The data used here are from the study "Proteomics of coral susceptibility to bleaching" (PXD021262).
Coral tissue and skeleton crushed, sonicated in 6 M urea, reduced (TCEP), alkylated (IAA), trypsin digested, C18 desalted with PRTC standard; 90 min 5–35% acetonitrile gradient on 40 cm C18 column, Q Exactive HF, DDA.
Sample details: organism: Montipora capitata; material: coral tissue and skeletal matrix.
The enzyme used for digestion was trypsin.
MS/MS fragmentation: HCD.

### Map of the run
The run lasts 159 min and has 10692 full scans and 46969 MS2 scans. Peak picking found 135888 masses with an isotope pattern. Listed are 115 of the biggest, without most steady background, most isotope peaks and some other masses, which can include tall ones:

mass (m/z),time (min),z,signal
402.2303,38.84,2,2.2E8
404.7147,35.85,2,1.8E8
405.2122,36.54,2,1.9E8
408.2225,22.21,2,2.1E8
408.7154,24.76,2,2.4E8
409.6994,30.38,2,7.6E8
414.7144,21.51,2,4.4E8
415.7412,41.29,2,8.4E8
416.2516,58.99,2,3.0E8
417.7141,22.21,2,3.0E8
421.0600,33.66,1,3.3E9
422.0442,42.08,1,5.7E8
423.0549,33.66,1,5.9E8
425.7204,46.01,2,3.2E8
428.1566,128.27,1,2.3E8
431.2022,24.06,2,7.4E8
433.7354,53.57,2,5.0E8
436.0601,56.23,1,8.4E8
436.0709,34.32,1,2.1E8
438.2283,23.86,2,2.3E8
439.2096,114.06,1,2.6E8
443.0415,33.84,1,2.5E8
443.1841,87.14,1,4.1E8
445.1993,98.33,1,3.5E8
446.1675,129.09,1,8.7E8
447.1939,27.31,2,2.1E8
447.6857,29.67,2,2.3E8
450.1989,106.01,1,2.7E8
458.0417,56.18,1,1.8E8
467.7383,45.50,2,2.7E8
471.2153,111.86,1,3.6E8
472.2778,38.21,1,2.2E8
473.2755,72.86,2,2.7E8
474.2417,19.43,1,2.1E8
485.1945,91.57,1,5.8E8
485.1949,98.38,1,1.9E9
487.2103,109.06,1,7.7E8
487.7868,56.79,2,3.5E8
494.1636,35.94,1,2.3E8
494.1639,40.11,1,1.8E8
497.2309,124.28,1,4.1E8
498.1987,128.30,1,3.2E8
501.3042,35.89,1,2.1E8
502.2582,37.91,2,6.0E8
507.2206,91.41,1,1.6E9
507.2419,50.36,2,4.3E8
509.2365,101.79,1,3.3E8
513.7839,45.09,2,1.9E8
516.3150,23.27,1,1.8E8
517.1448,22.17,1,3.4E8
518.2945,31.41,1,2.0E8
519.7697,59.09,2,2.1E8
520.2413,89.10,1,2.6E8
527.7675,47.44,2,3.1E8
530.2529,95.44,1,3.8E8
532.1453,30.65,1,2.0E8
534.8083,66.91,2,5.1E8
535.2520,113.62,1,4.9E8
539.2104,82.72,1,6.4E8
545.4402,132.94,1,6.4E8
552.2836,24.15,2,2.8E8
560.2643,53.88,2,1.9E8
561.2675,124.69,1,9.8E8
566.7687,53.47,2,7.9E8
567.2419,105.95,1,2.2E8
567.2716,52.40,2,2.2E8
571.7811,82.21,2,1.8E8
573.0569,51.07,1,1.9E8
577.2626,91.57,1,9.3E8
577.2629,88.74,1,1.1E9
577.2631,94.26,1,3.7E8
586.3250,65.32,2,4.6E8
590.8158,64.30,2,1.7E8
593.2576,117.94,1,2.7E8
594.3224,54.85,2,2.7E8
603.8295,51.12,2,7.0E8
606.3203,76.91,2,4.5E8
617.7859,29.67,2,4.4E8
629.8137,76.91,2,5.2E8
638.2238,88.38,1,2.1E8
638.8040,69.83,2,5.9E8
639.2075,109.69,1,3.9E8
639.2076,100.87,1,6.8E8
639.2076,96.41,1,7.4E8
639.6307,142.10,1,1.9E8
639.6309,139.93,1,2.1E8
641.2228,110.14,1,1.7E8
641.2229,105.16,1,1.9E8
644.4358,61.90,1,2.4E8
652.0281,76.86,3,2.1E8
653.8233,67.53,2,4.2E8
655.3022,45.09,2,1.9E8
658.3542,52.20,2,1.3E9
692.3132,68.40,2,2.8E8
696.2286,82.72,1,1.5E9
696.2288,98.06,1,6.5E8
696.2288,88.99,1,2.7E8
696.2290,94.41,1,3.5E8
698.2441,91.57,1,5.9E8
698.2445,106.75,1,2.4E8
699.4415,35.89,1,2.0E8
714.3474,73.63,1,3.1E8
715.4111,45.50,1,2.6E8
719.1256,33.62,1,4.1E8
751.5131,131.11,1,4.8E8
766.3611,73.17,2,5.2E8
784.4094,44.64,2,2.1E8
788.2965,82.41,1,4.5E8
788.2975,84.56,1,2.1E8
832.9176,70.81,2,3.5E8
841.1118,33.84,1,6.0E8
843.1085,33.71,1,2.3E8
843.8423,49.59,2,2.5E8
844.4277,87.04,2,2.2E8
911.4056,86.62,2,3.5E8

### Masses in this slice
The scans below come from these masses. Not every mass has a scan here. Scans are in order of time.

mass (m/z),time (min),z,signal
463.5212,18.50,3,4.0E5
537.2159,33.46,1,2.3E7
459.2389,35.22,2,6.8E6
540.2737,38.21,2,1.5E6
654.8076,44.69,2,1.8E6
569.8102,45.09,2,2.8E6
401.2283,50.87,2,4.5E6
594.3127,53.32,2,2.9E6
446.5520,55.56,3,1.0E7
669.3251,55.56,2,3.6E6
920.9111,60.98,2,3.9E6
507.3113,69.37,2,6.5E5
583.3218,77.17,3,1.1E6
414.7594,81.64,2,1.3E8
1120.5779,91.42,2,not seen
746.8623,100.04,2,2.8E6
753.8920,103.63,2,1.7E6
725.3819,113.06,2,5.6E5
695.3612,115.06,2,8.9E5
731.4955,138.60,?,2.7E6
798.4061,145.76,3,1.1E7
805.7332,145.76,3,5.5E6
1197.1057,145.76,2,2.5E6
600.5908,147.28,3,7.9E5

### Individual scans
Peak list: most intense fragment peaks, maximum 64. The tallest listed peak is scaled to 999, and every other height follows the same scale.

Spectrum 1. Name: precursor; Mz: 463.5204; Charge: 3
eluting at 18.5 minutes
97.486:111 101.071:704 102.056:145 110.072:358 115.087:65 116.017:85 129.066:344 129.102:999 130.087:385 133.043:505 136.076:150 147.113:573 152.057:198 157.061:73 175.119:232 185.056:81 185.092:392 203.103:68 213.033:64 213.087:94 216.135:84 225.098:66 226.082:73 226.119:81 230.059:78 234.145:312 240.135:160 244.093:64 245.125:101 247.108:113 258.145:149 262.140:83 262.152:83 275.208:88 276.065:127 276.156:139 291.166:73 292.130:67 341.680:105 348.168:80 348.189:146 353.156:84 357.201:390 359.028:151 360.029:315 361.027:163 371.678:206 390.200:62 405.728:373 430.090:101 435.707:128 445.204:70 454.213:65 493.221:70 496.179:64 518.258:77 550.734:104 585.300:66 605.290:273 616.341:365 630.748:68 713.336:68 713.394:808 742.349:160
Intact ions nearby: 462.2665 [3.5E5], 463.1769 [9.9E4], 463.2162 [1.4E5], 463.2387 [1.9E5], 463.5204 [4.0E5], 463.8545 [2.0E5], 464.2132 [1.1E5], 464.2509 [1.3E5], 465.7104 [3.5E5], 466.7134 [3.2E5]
Peptide candidates: {"GAC[Carbamidomethyl]DDGAHSQNEK": "99%"}
Peak assignments:
a2 101.071
immonium E 102.056
immonium H 110.072
b2 129.066
y1-H2O 129.102
y1-NH3 130.087
immonium C(cam) 133.043
y1 147.113
int. DGA 244.093
y2-H2O 258.145
y2 276.156
int. HSQ 353.156
y6++ 371.678
y3 390.200
y8++ 435.707
y9++ 493.221
y4 518.258
y10++ 550.734
y5 605.290
y11++ 630.748
y6 742.349

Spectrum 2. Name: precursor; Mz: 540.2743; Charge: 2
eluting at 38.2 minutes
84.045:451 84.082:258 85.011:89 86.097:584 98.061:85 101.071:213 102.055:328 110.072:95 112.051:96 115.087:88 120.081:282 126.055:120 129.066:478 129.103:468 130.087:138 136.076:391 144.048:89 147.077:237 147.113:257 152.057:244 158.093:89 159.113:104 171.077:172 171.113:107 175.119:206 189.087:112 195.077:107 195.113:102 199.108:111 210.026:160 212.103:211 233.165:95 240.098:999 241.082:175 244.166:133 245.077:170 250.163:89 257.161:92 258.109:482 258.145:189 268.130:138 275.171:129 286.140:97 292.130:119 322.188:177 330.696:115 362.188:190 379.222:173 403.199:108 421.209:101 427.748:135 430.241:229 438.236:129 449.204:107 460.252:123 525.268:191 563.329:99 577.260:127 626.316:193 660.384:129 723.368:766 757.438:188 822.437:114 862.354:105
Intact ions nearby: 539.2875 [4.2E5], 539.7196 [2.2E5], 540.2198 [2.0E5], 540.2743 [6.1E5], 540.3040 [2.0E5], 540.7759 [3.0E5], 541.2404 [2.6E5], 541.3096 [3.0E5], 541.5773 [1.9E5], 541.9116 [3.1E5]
Peptide candidates: {"EQVPTSYQK": "99%"}
Peak assignments:
immonium E-H2O 84.045
immonium K-NH3 84.082
immonium Q 101.071
a1 102.055
y1-H2O 129.103
y1-NH3 130.087
immonium Y 136.076
y1 147.113
b2-H2O 240.098
b2-NH3 241.082
y2-H2O 257.161
b2 258.109
y2-NH3 258.145
int. PTS-H2O 268.130
y2 275.171
int. PTS 286.140
y6++ 362.188
y3-NH3 421.209
y3 438.236
int. PTSY 449.204
y4 525.268
int. PTSYQ 577.260
y5 626.316
y6 723.368
y7 822.437

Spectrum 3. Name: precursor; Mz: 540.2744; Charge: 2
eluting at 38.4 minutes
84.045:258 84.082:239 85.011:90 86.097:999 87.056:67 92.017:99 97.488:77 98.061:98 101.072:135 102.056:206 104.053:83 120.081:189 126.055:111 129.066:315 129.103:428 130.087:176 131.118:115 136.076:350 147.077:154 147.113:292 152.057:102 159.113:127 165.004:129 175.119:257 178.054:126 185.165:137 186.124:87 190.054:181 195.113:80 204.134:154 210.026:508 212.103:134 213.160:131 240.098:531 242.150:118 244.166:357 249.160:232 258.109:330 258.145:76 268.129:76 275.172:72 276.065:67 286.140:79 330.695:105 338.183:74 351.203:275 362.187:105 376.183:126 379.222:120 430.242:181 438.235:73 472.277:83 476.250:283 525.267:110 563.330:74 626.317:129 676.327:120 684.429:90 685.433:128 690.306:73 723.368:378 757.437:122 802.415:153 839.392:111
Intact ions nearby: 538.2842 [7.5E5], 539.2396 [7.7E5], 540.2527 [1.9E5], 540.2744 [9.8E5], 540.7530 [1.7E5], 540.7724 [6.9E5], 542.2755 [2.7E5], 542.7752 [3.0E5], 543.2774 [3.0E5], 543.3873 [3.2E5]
Same precursor as scan 2 and at about the same time. Recurring here: that scan's b2, y1, y2, y3, y4, y5, y6 and y6++.
Peptide candidates: {"EQVPTSYQK": "99%"}
Peak assignments:
immonium E-H2O 84.045
immonium K-NH3 84.082
immonium Q 101.072
a1 102.056
y1-H2O 129.103
y1-NH3 130.087
immonium Y 136.076
y1 147.113
b2-H2O 240.098
b2 258.109
y2-NH3 258.145
int. PTS-H2O 268.129
y2 275.172
int. PTS 286.140
y6++ 362.187
y3 438.235
y4 525.267
y5 626.317
y6 723.368

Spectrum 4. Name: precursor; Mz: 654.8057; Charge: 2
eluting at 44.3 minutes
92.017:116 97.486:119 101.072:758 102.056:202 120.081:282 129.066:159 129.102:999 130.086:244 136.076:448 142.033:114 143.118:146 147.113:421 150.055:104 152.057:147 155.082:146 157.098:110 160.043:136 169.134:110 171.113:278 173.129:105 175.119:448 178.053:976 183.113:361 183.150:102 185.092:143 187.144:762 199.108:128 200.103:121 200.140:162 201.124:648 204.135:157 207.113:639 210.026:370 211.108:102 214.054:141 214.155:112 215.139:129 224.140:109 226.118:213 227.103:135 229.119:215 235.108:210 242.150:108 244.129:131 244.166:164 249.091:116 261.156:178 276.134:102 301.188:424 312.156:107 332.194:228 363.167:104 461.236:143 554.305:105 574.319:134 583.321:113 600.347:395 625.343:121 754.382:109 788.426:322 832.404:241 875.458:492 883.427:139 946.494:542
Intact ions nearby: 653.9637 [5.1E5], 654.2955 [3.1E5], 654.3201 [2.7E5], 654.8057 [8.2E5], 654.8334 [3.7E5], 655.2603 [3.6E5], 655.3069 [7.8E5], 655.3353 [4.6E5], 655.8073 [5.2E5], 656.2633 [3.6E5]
Peptide candidates: {"EVTM[Oxidation]EELEANK": "98%"}
Peak assignments:
a1 102.056
y1-H2O 129.102
y1-NH3 130.086
y1 147.113
a2 201.124
b2-H2O 211.108
b2 229.119
y2-NH3 244.129
y2 261.156
b3-H2O 312.156
y3 332.194
y4 461.236
y5 574.319
y7 832.404

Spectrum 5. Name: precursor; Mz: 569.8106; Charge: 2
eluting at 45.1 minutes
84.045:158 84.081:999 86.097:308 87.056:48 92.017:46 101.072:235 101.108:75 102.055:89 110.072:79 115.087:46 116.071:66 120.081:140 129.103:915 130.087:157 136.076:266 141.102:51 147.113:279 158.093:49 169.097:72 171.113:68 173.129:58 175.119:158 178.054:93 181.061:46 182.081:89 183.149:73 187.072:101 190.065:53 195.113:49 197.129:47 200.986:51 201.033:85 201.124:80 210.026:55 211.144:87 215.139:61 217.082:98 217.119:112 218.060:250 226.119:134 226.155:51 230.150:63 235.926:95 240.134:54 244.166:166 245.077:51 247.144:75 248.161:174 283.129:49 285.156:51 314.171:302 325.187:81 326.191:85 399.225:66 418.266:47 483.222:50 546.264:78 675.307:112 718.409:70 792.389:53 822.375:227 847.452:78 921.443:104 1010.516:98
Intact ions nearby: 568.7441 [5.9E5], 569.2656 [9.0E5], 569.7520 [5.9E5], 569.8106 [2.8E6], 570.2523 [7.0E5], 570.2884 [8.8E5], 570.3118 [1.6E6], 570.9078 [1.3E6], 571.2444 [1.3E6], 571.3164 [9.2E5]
Peptide candidates: {"KYESVNAVTK": "99%"}
Peak assignments:
immonium E-H2O 84.045
immonium K-NH3 84.081
immonium N 87.056
a1 101.108
immonium E 102.055
y1-H2O 129.103
y1-NH3 130.087
immonium Y 136.076
y1 147.113
y2-H2O 230.150
y2 248.161
y4 418.266
y7 718.409
b7 792.389
y8 847.452
y9 1010.516

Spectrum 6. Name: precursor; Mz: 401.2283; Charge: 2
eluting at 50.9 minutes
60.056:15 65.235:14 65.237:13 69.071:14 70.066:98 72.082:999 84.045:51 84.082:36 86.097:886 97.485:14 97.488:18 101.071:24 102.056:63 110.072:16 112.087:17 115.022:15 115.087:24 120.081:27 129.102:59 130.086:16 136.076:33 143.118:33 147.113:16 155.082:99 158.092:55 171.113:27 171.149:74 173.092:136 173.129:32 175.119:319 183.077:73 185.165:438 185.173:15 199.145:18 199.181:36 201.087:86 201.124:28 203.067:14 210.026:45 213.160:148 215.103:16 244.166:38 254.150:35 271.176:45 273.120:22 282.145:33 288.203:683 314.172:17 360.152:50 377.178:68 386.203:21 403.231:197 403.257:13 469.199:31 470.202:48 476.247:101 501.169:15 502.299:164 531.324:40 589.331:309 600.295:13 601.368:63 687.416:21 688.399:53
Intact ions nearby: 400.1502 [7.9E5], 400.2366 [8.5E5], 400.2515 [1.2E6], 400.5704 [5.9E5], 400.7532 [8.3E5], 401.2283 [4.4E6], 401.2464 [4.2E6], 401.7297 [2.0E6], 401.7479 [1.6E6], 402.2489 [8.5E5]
Peptide candidates: {"EAVVDLR": "98%"}
Peak assignments:
immonium V 72.082
immonium E-H2O 84.045
immonium L/I 86.097
a1 102.056
immonium R-NH3 112.087
int. AV-CO 143.118
y1-NH3 158.092
int. AV 171.113
int. VV-CO 171.149
a2 173.092
y1 175.119
b2-H2O 183.077
int. VV 199.145
b2 201.087
int. VD 215.103
y2-NH3 271.176
b3-H2O 282.145
y2 288.203
int. VVD 314.172
y3-NH3 386.203
y3 403.231
y4 502.299
y5 601.368

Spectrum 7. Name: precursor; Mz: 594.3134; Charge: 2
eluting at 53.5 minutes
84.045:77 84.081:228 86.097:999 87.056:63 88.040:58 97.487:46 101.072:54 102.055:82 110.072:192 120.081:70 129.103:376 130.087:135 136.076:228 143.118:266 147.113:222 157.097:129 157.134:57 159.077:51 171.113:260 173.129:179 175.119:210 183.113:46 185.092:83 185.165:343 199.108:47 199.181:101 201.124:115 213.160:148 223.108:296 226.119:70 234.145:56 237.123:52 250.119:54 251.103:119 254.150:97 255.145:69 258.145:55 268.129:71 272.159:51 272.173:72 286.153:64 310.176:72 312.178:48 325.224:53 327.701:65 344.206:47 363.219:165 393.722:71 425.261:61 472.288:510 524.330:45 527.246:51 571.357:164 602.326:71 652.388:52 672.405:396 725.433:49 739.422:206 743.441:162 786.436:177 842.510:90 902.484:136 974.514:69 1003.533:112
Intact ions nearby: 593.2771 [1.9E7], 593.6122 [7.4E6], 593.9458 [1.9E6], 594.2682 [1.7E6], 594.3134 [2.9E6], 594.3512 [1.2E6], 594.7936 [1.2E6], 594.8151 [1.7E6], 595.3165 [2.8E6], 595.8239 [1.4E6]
Peptide candidates: {"SPTYSQVIHR": "99%"}
Peak assignments:
immonium Q-NH3 84.045
immonium L/I 86.097
immonium Q 101.072
immonium H 110.072
immonium Y 136.076
a2 157.097
y1 175.119
b2 185.092
a3 258.145
b3-H2O 268.129
y2 312.178
y3 425.261
y4 524.330
y5 652.388
y6 739.422
y7 902.484
y8 1003.533

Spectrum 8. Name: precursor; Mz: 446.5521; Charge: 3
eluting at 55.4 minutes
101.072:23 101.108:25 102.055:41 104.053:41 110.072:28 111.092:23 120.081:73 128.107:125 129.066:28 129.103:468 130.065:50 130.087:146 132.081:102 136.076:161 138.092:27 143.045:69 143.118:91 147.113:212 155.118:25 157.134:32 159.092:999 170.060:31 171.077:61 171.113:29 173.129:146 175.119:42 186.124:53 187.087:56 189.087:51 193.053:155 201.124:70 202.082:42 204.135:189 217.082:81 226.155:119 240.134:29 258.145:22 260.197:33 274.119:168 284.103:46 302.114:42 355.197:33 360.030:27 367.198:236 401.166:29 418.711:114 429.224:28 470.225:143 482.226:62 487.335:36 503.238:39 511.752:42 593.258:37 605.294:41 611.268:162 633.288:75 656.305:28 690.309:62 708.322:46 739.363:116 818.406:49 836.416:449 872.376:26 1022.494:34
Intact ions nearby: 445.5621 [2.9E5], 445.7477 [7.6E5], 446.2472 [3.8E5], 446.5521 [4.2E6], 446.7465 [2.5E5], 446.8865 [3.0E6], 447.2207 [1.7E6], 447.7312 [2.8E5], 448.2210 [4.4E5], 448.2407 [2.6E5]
Peptide candidates: {"VTDWPKEDYGK": "99%"}
Peak assignments:
immonium K 101.108
immonium E 102.055
y1-H2O 129.103
y1-NH3 130.087
immonium Y 136.076
y1 147.113
immonium W 159.092
a2 173.129
y2-H2O 186.124
int. TD-CO 189.087
b2 201.124
y2 204.135
int. TD 217.082
int. PK 226.155
int. KE-H2O 240.134
int. KE 258.145
int. DW-CO 274.119
int. DW 302.114
int. PKE 355.197
y3 367.198
y7++ 418.711
int. PKED 470.225
y4 482.226
y8-NH3++ 503.238
y8++ 511.752
y5-H2O 593.258
y5 611.268
int. PKEDY 633.288
int. PKEDYG 690.309
y6 739.363
y7-H2O 818.406
y7 836.416
y8 1022.494

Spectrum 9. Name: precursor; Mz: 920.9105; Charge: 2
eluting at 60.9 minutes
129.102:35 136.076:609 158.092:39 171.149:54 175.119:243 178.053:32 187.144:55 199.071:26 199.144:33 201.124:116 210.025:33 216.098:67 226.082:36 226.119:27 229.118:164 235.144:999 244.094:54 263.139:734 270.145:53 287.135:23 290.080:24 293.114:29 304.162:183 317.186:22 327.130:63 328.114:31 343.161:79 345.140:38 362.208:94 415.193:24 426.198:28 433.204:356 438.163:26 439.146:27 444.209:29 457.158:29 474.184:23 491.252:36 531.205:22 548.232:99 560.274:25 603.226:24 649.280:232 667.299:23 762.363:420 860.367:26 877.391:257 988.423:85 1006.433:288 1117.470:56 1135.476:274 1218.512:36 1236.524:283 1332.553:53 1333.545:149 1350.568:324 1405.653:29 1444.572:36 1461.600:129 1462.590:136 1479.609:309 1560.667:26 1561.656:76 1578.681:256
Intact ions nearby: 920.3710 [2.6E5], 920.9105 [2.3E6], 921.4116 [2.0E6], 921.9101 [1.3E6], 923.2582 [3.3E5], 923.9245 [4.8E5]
Peptide candidates: no reliable match

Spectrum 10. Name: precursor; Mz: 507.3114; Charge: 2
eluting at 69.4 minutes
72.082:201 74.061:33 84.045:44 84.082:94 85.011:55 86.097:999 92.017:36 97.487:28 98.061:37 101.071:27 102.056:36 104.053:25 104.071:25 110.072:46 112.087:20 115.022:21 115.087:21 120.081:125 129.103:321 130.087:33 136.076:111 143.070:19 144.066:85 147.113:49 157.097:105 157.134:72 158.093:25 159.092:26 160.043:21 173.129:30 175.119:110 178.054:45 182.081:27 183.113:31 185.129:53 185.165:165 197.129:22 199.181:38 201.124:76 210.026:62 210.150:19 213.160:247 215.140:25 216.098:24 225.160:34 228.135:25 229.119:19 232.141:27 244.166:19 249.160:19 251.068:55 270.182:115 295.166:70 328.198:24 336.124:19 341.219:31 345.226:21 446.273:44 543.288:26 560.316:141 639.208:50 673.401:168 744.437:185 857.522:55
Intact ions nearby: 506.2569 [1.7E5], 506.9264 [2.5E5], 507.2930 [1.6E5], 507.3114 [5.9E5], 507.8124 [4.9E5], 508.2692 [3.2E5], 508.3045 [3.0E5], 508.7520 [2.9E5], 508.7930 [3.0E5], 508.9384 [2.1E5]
Peptide candidates: {"GVLAINTLGR": "99%"}
Peak assignments:
immonium V 72.082
immonium T 74.061
immonium L/I 86.097
immonium R-NH3 112.087
a2 129.103
b2 157.097
int. LA-CO 157.134
y1-NH3 158.093
y1 175.119
int. LA 185.129
int. VL-CO 185.165
int. TL-H2O 197.129
int. VL 213.160
int. TL 215.140
int. NT 216.098
int. IN 228.135
y2 232.141
b3 270.182
y3-NH3 328.198
b4 341.219
y3 345.226
y4 446.273
y5-NH3 543.288
y5 560.316
y6 673.401
y7 744.437
y8 857.522

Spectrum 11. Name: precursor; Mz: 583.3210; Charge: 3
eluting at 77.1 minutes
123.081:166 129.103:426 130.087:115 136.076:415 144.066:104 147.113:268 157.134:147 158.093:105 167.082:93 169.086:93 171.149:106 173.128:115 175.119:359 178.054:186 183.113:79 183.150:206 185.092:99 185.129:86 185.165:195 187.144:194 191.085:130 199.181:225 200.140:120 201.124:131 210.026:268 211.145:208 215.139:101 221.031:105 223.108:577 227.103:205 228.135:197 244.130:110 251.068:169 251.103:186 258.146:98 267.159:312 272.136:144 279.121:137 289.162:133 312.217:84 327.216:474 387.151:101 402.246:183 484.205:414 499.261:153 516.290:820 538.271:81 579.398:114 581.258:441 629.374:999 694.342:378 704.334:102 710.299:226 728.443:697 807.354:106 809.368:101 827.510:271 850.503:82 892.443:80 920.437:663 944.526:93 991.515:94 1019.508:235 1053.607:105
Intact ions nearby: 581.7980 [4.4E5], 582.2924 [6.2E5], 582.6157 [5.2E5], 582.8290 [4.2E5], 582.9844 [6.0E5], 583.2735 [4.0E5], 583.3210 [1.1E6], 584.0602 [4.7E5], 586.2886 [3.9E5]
Peptide candidates: {"LPPPSSDPEVVLNLNR with an M+1 precursor": "99%"}
Peak assignments:
y1-NH3 158.093
y1 175.119
a2 183.150
b2 211.145
y2-NH3 272.136
y2 289.162
int. PSSD 387.151
y3 402.246
int. PPSSD 484.205
y4-NH3 499.261
y4 516.290
int. PPPSSD 581.258
y5 629.374
b7 694.342
y6 728.443
y7 827.510
a9 892.443
b9 920.437
a10 991.515
b10 1019.508
y9 1053.607

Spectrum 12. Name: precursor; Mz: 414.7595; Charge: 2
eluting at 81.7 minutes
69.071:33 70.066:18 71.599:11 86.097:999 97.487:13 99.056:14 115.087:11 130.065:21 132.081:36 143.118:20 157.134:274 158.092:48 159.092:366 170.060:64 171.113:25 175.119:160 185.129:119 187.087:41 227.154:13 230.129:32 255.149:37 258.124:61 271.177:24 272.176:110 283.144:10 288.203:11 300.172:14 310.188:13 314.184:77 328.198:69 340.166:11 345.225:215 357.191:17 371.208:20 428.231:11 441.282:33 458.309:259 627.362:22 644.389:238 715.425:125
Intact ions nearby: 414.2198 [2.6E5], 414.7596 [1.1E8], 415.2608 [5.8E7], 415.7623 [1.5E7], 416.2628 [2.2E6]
Peptide candidates: {"ALWLGLR": "60%", "LAWLAVR": "20%"}
More than one peptide fits the precursor and some of the fragments.
Peak assignments, taking the likeliest candidate:
immonium L/I 86.097
int. LG-CO 143.118
a2 157.134
y1-NH3 158.092
immonium W 159.092
int. LG 171.113
y1 175.119
b2 185.129
y2-NH3 271.177
int. LW-CO 272.176
y2 288.203
int. LW 300.172
y5-NH3++ 314.184
y3-NH3 328.198
y3 345.225
int. WLG 357.191
b3 371.208
y4-NH3 441.282
y4 458.309
y5-NH3 627.362
y5 644.389

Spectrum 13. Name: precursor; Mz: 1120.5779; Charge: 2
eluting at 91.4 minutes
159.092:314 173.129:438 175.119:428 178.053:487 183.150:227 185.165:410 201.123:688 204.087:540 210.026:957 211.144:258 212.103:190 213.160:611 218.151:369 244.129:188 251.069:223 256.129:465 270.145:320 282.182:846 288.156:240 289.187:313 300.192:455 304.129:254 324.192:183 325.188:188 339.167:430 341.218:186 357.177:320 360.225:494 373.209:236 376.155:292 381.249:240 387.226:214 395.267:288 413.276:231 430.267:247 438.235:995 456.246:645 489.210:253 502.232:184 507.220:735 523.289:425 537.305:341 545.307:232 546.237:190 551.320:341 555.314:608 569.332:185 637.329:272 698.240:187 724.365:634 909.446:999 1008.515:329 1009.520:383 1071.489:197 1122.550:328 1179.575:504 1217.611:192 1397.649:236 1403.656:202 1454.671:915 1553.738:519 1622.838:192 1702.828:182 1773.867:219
Peptide candidates: {"VISISSVVGSMGNVGQSNYAAAK with an M+1 precursor": "99%"}
Peak assignments:
a2 185.165
y2-NH3 201.123
b2 213.160
y2 218.151
int. VGS 244.129
int. SIS-H2O 270.145
b3-H2O 282.182
int. SIS 288.156
y3 289.187
b3 300.192
y4 360.225
int. SSVV 373.209
int. ISSV 387.226
b4-H2O 395.267
b4 413.276
y5 523.289
b6-H2O 569.332
y6 637.329
y7 724.365
y9 909.446
y10 1008.515
y10 M+1 1009.520
y11 1122.550
y12 1179.575
y14 1397.649
y15 1454.671
y16 1553.738

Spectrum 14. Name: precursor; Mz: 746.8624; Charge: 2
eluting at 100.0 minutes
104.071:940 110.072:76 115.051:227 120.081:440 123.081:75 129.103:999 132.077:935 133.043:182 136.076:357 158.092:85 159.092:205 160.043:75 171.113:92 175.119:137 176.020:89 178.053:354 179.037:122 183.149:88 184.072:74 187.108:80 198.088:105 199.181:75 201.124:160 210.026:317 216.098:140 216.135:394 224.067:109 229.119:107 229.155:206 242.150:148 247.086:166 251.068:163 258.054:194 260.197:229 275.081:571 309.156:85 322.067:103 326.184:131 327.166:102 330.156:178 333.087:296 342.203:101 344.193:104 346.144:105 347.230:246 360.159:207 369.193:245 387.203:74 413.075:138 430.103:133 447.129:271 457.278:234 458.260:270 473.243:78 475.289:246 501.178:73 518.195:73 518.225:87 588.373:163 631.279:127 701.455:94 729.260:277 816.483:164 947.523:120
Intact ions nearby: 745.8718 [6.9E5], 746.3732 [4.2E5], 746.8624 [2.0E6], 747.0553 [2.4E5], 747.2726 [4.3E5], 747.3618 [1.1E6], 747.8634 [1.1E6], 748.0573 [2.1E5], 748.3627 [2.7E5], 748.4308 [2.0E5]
Peptide candidates: {"NC[Carbamidomethyl]GDVMDLIQSKL": "99%"}
Peak assignments:
immonium C(cam) 133.043
a2 247.086
b2-NH3 258.054
y2 260.197
b2 275.081
int. QSK-H2O 326.184
int. C[Carbamidomethyl]GD 333.087
int. DLI 342.203
int. QSK 344.193
int. DVM 346.144
y3 347.230
int. MDL 360.159
b4-NH3 430.103
b4 447.129
y4-H2O 457.278
y4-NH3 458.260
int. MDLI 473.243
y4 475.289
y5 588.373
y6 701.455
y7 816.483
y8 947.523

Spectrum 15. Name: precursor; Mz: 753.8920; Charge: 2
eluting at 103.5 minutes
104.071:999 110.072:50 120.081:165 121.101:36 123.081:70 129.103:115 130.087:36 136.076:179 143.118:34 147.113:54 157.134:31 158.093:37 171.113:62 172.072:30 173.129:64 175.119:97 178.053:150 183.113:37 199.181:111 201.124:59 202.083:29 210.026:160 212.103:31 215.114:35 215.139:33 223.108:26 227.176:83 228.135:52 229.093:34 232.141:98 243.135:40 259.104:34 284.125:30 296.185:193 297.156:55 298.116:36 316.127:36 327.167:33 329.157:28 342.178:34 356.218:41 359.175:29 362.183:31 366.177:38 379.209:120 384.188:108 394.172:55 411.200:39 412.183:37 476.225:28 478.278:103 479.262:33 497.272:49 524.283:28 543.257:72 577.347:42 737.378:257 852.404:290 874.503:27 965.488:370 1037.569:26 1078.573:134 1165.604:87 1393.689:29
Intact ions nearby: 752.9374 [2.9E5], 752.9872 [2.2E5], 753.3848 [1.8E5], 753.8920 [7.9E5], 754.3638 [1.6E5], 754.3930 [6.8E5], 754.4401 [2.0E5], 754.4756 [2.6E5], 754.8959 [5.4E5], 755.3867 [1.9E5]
Peptide candidates: {"LGGNSLLDC[Carbamidomethyl]VVFGR": "99%"}
Peak assignments:
immonium F 120.081
a2 143.118
y1-NH3 158.093
b2 171.113
y1 175.119
y2-NH3 215.114
b3 228.135
int. GGN 229.093
y2 232.141
int. GNS 259.104
int. GGNS 316.127
b4 342.178
int. C[Carbamidomethyl]VV 359.175
y3-NH3 362.183
y3 379.209
b5-H2O 411.200
b5-NH3 412.183
y4 478.278
b6-H2O 524.283
y5 577.347
y6 737.378
y7 852.404
y8 965.488
y9 1078.573
y10 1165.604
y13 1393.689

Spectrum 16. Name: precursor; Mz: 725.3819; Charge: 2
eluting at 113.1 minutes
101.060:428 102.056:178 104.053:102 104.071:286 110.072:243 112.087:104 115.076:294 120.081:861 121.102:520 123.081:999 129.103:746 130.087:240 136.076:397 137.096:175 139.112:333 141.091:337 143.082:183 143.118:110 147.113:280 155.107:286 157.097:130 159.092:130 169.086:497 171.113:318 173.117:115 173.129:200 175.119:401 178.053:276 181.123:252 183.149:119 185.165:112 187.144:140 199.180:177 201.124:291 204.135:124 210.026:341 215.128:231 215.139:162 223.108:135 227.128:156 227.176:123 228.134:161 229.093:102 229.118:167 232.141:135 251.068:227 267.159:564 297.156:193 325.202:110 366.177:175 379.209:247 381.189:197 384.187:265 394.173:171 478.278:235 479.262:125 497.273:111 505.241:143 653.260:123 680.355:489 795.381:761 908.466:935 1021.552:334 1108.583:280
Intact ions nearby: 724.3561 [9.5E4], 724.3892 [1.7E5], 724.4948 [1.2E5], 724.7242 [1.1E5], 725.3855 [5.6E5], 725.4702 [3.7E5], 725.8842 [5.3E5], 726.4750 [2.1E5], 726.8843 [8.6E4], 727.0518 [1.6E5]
Relative to scan 15, this peptide measures about 57.02 Da lighter. Shared peaks include scan 15's b2, b3, y1, y2, y3 and y4. Moved by the same mass: that scan's y6 to 680.355, y7 to 795.381, y8 to 908.466, y9 to 1021.552, y10 to 1108.583.
Peptide candidates: {"LGGNSLLDCVVFGR": "99%"}
Peak assignments:
immonium R-NH3 112.087
immonium F 120.081
a2 143.118
b2 171.113
y1 175.119
b3 228.134
int. GGN 229.093
y2 232.141
y3 379.209
y4 478.278
y6 680.355
y7 795.381
y8 908.466
y9 1021.552
y10 1108.583

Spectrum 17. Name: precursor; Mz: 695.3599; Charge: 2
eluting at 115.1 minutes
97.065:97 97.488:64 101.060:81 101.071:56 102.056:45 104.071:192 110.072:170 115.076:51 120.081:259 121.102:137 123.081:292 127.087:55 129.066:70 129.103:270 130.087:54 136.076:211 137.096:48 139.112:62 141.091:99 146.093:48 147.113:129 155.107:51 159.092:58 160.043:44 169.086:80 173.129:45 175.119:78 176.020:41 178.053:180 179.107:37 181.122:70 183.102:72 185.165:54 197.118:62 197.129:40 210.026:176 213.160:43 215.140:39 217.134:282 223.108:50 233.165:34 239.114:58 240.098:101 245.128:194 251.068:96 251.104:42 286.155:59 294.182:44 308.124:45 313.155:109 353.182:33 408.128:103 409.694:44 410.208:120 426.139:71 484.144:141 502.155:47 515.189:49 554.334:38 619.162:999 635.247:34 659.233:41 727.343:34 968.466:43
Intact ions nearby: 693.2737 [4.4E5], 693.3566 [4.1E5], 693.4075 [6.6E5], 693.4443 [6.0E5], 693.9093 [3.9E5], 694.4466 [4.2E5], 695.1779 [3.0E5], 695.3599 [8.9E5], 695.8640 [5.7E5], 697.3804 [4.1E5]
Peptide candidates: {"QQLVN[Deamidated]DHFLFK": "35%"}
Peak assignments:
a1 101.071
immonium H 110.072
immonium F 120.081
y1-H2O 129.103
y1-NH3 130.087
y1 147.113
b2-H2O 239.114
b2-NH3 240.098
y2 294.182
b3-NH3 353.182
b7-H2O++ 409.694
y4 554.334

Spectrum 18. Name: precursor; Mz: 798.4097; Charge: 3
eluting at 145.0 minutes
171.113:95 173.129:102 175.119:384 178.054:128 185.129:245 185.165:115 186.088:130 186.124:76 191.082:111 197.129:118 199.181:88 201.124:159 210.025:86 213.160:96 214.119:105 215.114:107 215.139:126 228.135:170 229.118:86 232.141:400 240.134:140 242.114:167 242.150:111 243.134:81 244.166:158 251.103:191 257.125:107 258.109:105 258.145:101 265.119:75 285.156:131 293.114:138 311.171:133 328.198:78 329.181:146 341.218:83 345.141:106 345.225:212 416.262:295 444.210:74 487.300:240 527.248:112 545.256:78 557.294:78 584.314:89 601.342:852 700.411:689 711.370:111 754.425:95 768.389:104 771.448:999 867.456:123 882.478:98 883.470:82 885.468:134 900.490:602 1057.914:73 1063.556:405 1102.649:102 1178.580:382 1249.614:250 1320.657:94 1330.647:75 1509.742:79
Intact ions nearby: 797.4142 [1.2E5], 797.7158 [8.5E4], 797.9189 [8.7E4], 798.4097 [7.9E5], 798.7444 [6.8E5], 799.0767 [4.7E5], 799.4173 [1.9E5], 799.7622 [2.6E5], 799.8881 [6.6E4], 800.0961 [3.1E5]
Peptide candidates: {"AIGSIDATGVTSAADYEAVNAAIGR": "90%"}
Peak assignments:
int. IG 171.113
int. SI-CO 173.129
y1 175.119
b2 185.129
int. NA 186.088
int. VN-CO 186.124
int. SI 201.124
int. VN 214.119
y2-NH3 215.114
int. ID 229.118
y2 232.141
int. IGS-H2O 240.134
b3 242.150
int. NAA 257.125
int. AAD 258.109
int. IGS 258.145
int. YE-CO 265.119
int. AVN 285.156
int. YE 293.114
b4-H2O 311.171
y3-NH3 328.198
b4 329.181
int. DATG 345.141
y3 345.225
y4 416.262
y5 487.300
b6 557.294
y6-NH3 584.314
y6 601.342
y7 700.411
b8-H2O 711.370
y8-NH3 754.425
b9-H2O 768.389
y8 771.448
b10-H2O 867.456
y9-H2O 882.478
y9-NH3 883.470
b10 885.468
y9 900.490
y10 1063.556
y11 1178.580
y12 1249.614
y13 1320.657
b15 1330.647

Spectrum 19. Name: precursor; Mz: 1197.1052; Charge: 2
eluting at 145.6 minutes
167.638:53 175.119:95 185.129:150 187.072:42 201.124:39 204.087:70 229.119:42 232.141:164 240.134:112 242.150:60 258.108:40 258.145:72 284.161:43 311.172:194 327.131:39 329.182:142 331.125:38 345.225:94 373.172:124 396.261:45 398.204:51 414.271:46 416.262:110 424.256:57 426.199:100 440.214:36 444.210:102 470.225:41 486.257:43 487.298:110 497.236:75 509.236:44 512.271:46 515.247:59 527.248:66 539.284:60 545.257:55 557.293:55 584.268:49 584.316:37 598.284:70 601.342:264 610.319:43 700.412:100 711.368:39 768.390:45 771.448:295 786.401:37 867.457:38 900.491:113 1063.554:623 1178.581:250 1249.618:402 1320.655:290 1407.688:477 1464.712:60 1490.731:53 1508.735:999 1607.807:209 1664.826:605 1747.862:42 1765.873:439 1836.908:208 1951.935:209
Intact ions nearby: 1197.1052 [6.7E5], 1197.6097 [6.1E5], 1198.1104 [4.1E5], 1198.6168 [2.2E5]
Same neutral mass as scan 18, in a different charge state. Recurring here: that scan's y6, y7, y8, y9, y10, y11, y12 and y13.
Peptide candidates: {"AIGSIDATGVTSAADYEAVNAAIGR": "99%"}
Peak assignments:
y1 175.119
b2 185.129
int. DA 187.072
int. SI 201.124
int. ID 229.119
y2 232.141
int. IGS-H2O 240.134
b3 242.150
int. AAD 258.108
int. IGS 258.145
b4-H2O 311.172
b4 329.182
y3 345.225
int. GSID 373.172
y4 416.262
b5-H2O 424.256
y5 487.298
b6-H2O 539.284
b6 557.293
y6-NH3 584.316
y6 601.342
b7-H2O 610.319
y7 700.412
b8-H2O 711.368
b9-H2O 768.390
y8 771.448
b9 786.401
b10-H2O 867.457
y9 900.491
y10 1063.554
y11 1178.581
y12 1249.618
y13 1320.655
y14 1407.688
y15-H2O 1490.731
y15 1508.735
y16 1607.807
y17 1664.826
y18-H2O 1747.862
y18 1765.873
y19 1836.908
y20 1951.935

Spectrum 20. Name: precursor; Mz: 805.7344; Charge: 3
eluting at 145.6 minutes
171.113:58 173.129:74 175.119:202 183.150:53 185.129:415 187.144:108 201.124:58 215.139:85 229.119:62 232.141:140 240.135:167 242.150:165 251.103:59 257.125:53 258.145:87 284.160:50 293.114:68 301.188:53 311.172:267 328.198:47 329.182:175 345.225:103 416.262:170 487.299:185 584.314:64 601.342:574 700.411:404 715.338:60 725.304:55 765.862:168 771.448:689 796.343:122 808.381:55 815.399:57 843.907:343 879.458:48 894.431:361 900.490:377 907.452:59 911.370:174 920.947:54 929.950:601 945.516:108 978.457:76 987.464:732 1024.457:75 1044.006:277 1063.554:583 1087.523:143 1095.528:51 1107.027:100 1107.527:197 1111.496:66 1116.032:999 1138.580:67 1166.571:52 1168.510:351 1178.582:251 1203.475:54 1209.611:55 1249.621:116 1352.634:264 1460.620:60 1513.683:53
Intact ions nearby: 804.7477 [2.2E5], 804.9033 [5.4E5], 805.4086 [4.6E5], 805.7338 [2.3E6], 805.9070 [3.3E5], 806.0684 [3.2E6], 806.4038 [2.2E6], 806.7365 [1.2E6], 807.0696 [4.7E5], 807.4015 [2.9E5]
Peptide candidates: no reliable match

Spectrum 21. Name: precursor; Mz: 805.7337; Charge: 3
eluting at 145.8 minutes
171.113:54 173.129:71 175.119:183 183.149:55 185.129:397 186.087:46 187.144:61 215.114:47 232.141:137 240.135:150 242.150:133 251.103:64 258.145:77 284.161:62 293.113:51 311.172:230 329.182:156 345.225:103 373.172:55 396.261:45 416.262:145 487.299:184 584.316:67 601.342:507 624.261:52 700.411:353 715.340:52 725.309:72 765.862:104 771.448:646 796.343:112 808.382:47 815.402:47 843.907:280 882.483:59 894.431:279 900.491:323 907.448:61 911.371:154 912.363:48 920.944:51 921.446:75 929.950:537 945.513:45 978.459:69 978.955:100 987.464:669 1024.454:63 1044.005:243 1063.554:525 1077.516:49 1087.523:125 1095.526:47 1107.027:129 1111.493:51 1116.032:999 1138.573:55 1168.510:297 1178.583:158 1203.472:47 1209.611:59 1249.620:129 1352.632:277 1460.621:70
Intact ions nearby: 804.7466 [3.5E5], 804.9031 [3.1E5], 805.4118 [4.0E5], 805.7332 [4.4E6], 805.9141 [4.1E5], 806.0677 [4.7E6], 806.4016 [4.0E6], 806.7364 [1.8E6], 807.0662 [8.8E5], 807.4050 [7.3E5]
Peptide candidates: unassigned

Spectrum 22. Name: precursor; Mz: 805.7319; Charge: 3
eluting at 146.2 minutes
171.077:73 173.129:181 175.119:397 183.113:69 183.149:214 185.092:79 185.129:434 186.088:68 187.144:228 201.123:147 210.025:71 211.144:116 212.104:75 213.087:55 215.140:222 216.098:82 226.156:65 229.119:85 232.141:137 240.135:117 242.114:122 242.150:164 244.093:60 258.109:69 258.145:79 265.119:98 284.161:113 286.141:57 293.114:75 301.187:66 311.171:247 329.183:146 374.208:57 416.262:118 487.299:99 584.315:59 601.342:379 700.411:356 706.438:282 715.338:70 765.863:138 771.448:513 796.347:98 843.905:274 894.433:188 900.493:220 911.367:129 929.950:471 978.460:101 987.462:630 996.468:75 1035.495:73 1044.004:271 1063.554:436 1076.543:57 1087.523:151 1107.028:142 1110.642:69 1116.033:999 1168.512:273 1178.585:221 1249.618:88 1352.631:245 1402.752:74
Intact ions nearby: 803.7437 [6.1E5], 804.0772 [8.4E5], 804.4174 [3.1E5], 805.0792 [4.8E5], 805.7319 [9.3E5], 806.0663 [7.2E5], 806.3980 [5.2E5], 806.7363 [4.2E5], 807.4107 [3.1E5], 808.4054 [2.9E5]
Peptide candidates: no peptide assigned

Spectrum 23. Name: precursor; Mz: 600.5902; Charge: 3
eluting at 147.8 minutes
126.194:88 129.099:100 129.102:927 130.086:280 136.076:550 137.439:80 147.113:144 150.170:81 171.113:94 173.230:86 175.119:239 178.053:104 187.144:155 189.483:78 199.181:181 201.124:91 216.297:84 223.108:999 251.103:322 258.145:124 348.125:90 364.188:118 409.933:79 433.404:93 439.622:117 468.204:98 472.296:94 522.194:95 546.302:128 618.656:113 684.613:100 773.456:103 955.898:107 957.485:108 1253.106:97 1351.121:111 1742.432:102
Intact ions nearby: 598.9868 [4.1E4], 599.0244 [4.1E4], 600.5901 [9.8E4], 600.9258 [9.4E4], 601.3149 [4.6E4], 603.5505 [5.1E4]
Peptide candidates: no reliable match

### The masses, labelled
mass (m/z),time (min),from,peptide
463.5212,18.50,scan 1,GAC[Carbamidomethyl]DDGAHSQNEK
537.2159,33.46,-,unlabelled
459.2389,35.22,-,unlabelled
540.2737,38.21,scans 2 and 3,EQVPTSYQK
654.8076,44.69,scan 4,EVTM[Oxidation]EELEANK
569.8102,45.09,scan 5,KYESVNAVTK
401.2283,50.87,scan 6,EAVVDLR
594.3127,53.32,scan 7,SPTYSQVIHR
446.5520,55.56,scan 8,VTDWPKEDYGK
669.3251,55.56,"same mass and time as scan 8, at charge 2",VTDWPKEDYGK
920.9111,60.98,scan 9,unlabelled
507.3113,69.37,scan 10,GVLAINTLGR
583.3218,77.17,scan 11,LPPPSSDPEVVLNLNR with an M+1 precursor
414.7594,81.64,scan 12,ALWLGLR (uncertain)
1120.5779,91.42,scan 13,VISISSVVGSMGNVGQSNYAAAK with an M+1 precursor
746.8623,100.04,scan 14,NC[Carbamidomethyl]GDVMDLIQSKL
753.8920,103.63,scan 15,LGGNSLLDC[Carbamidomethyl]VVFGR
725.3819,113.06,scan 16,LGGNSLLDCVVFGR
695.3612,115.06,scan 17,QQLVN[Deamidated]DHFLFK (only a guess)
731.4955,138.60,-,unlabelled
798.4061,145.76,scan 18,AIGSIDATGVTSAADYEAVNAAIGR
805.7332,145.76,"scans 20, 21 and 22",unlabelled
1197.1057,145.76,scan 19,AIGSIDATGVTSAADYEAVNAAIGR
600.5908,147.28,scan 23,unlabelled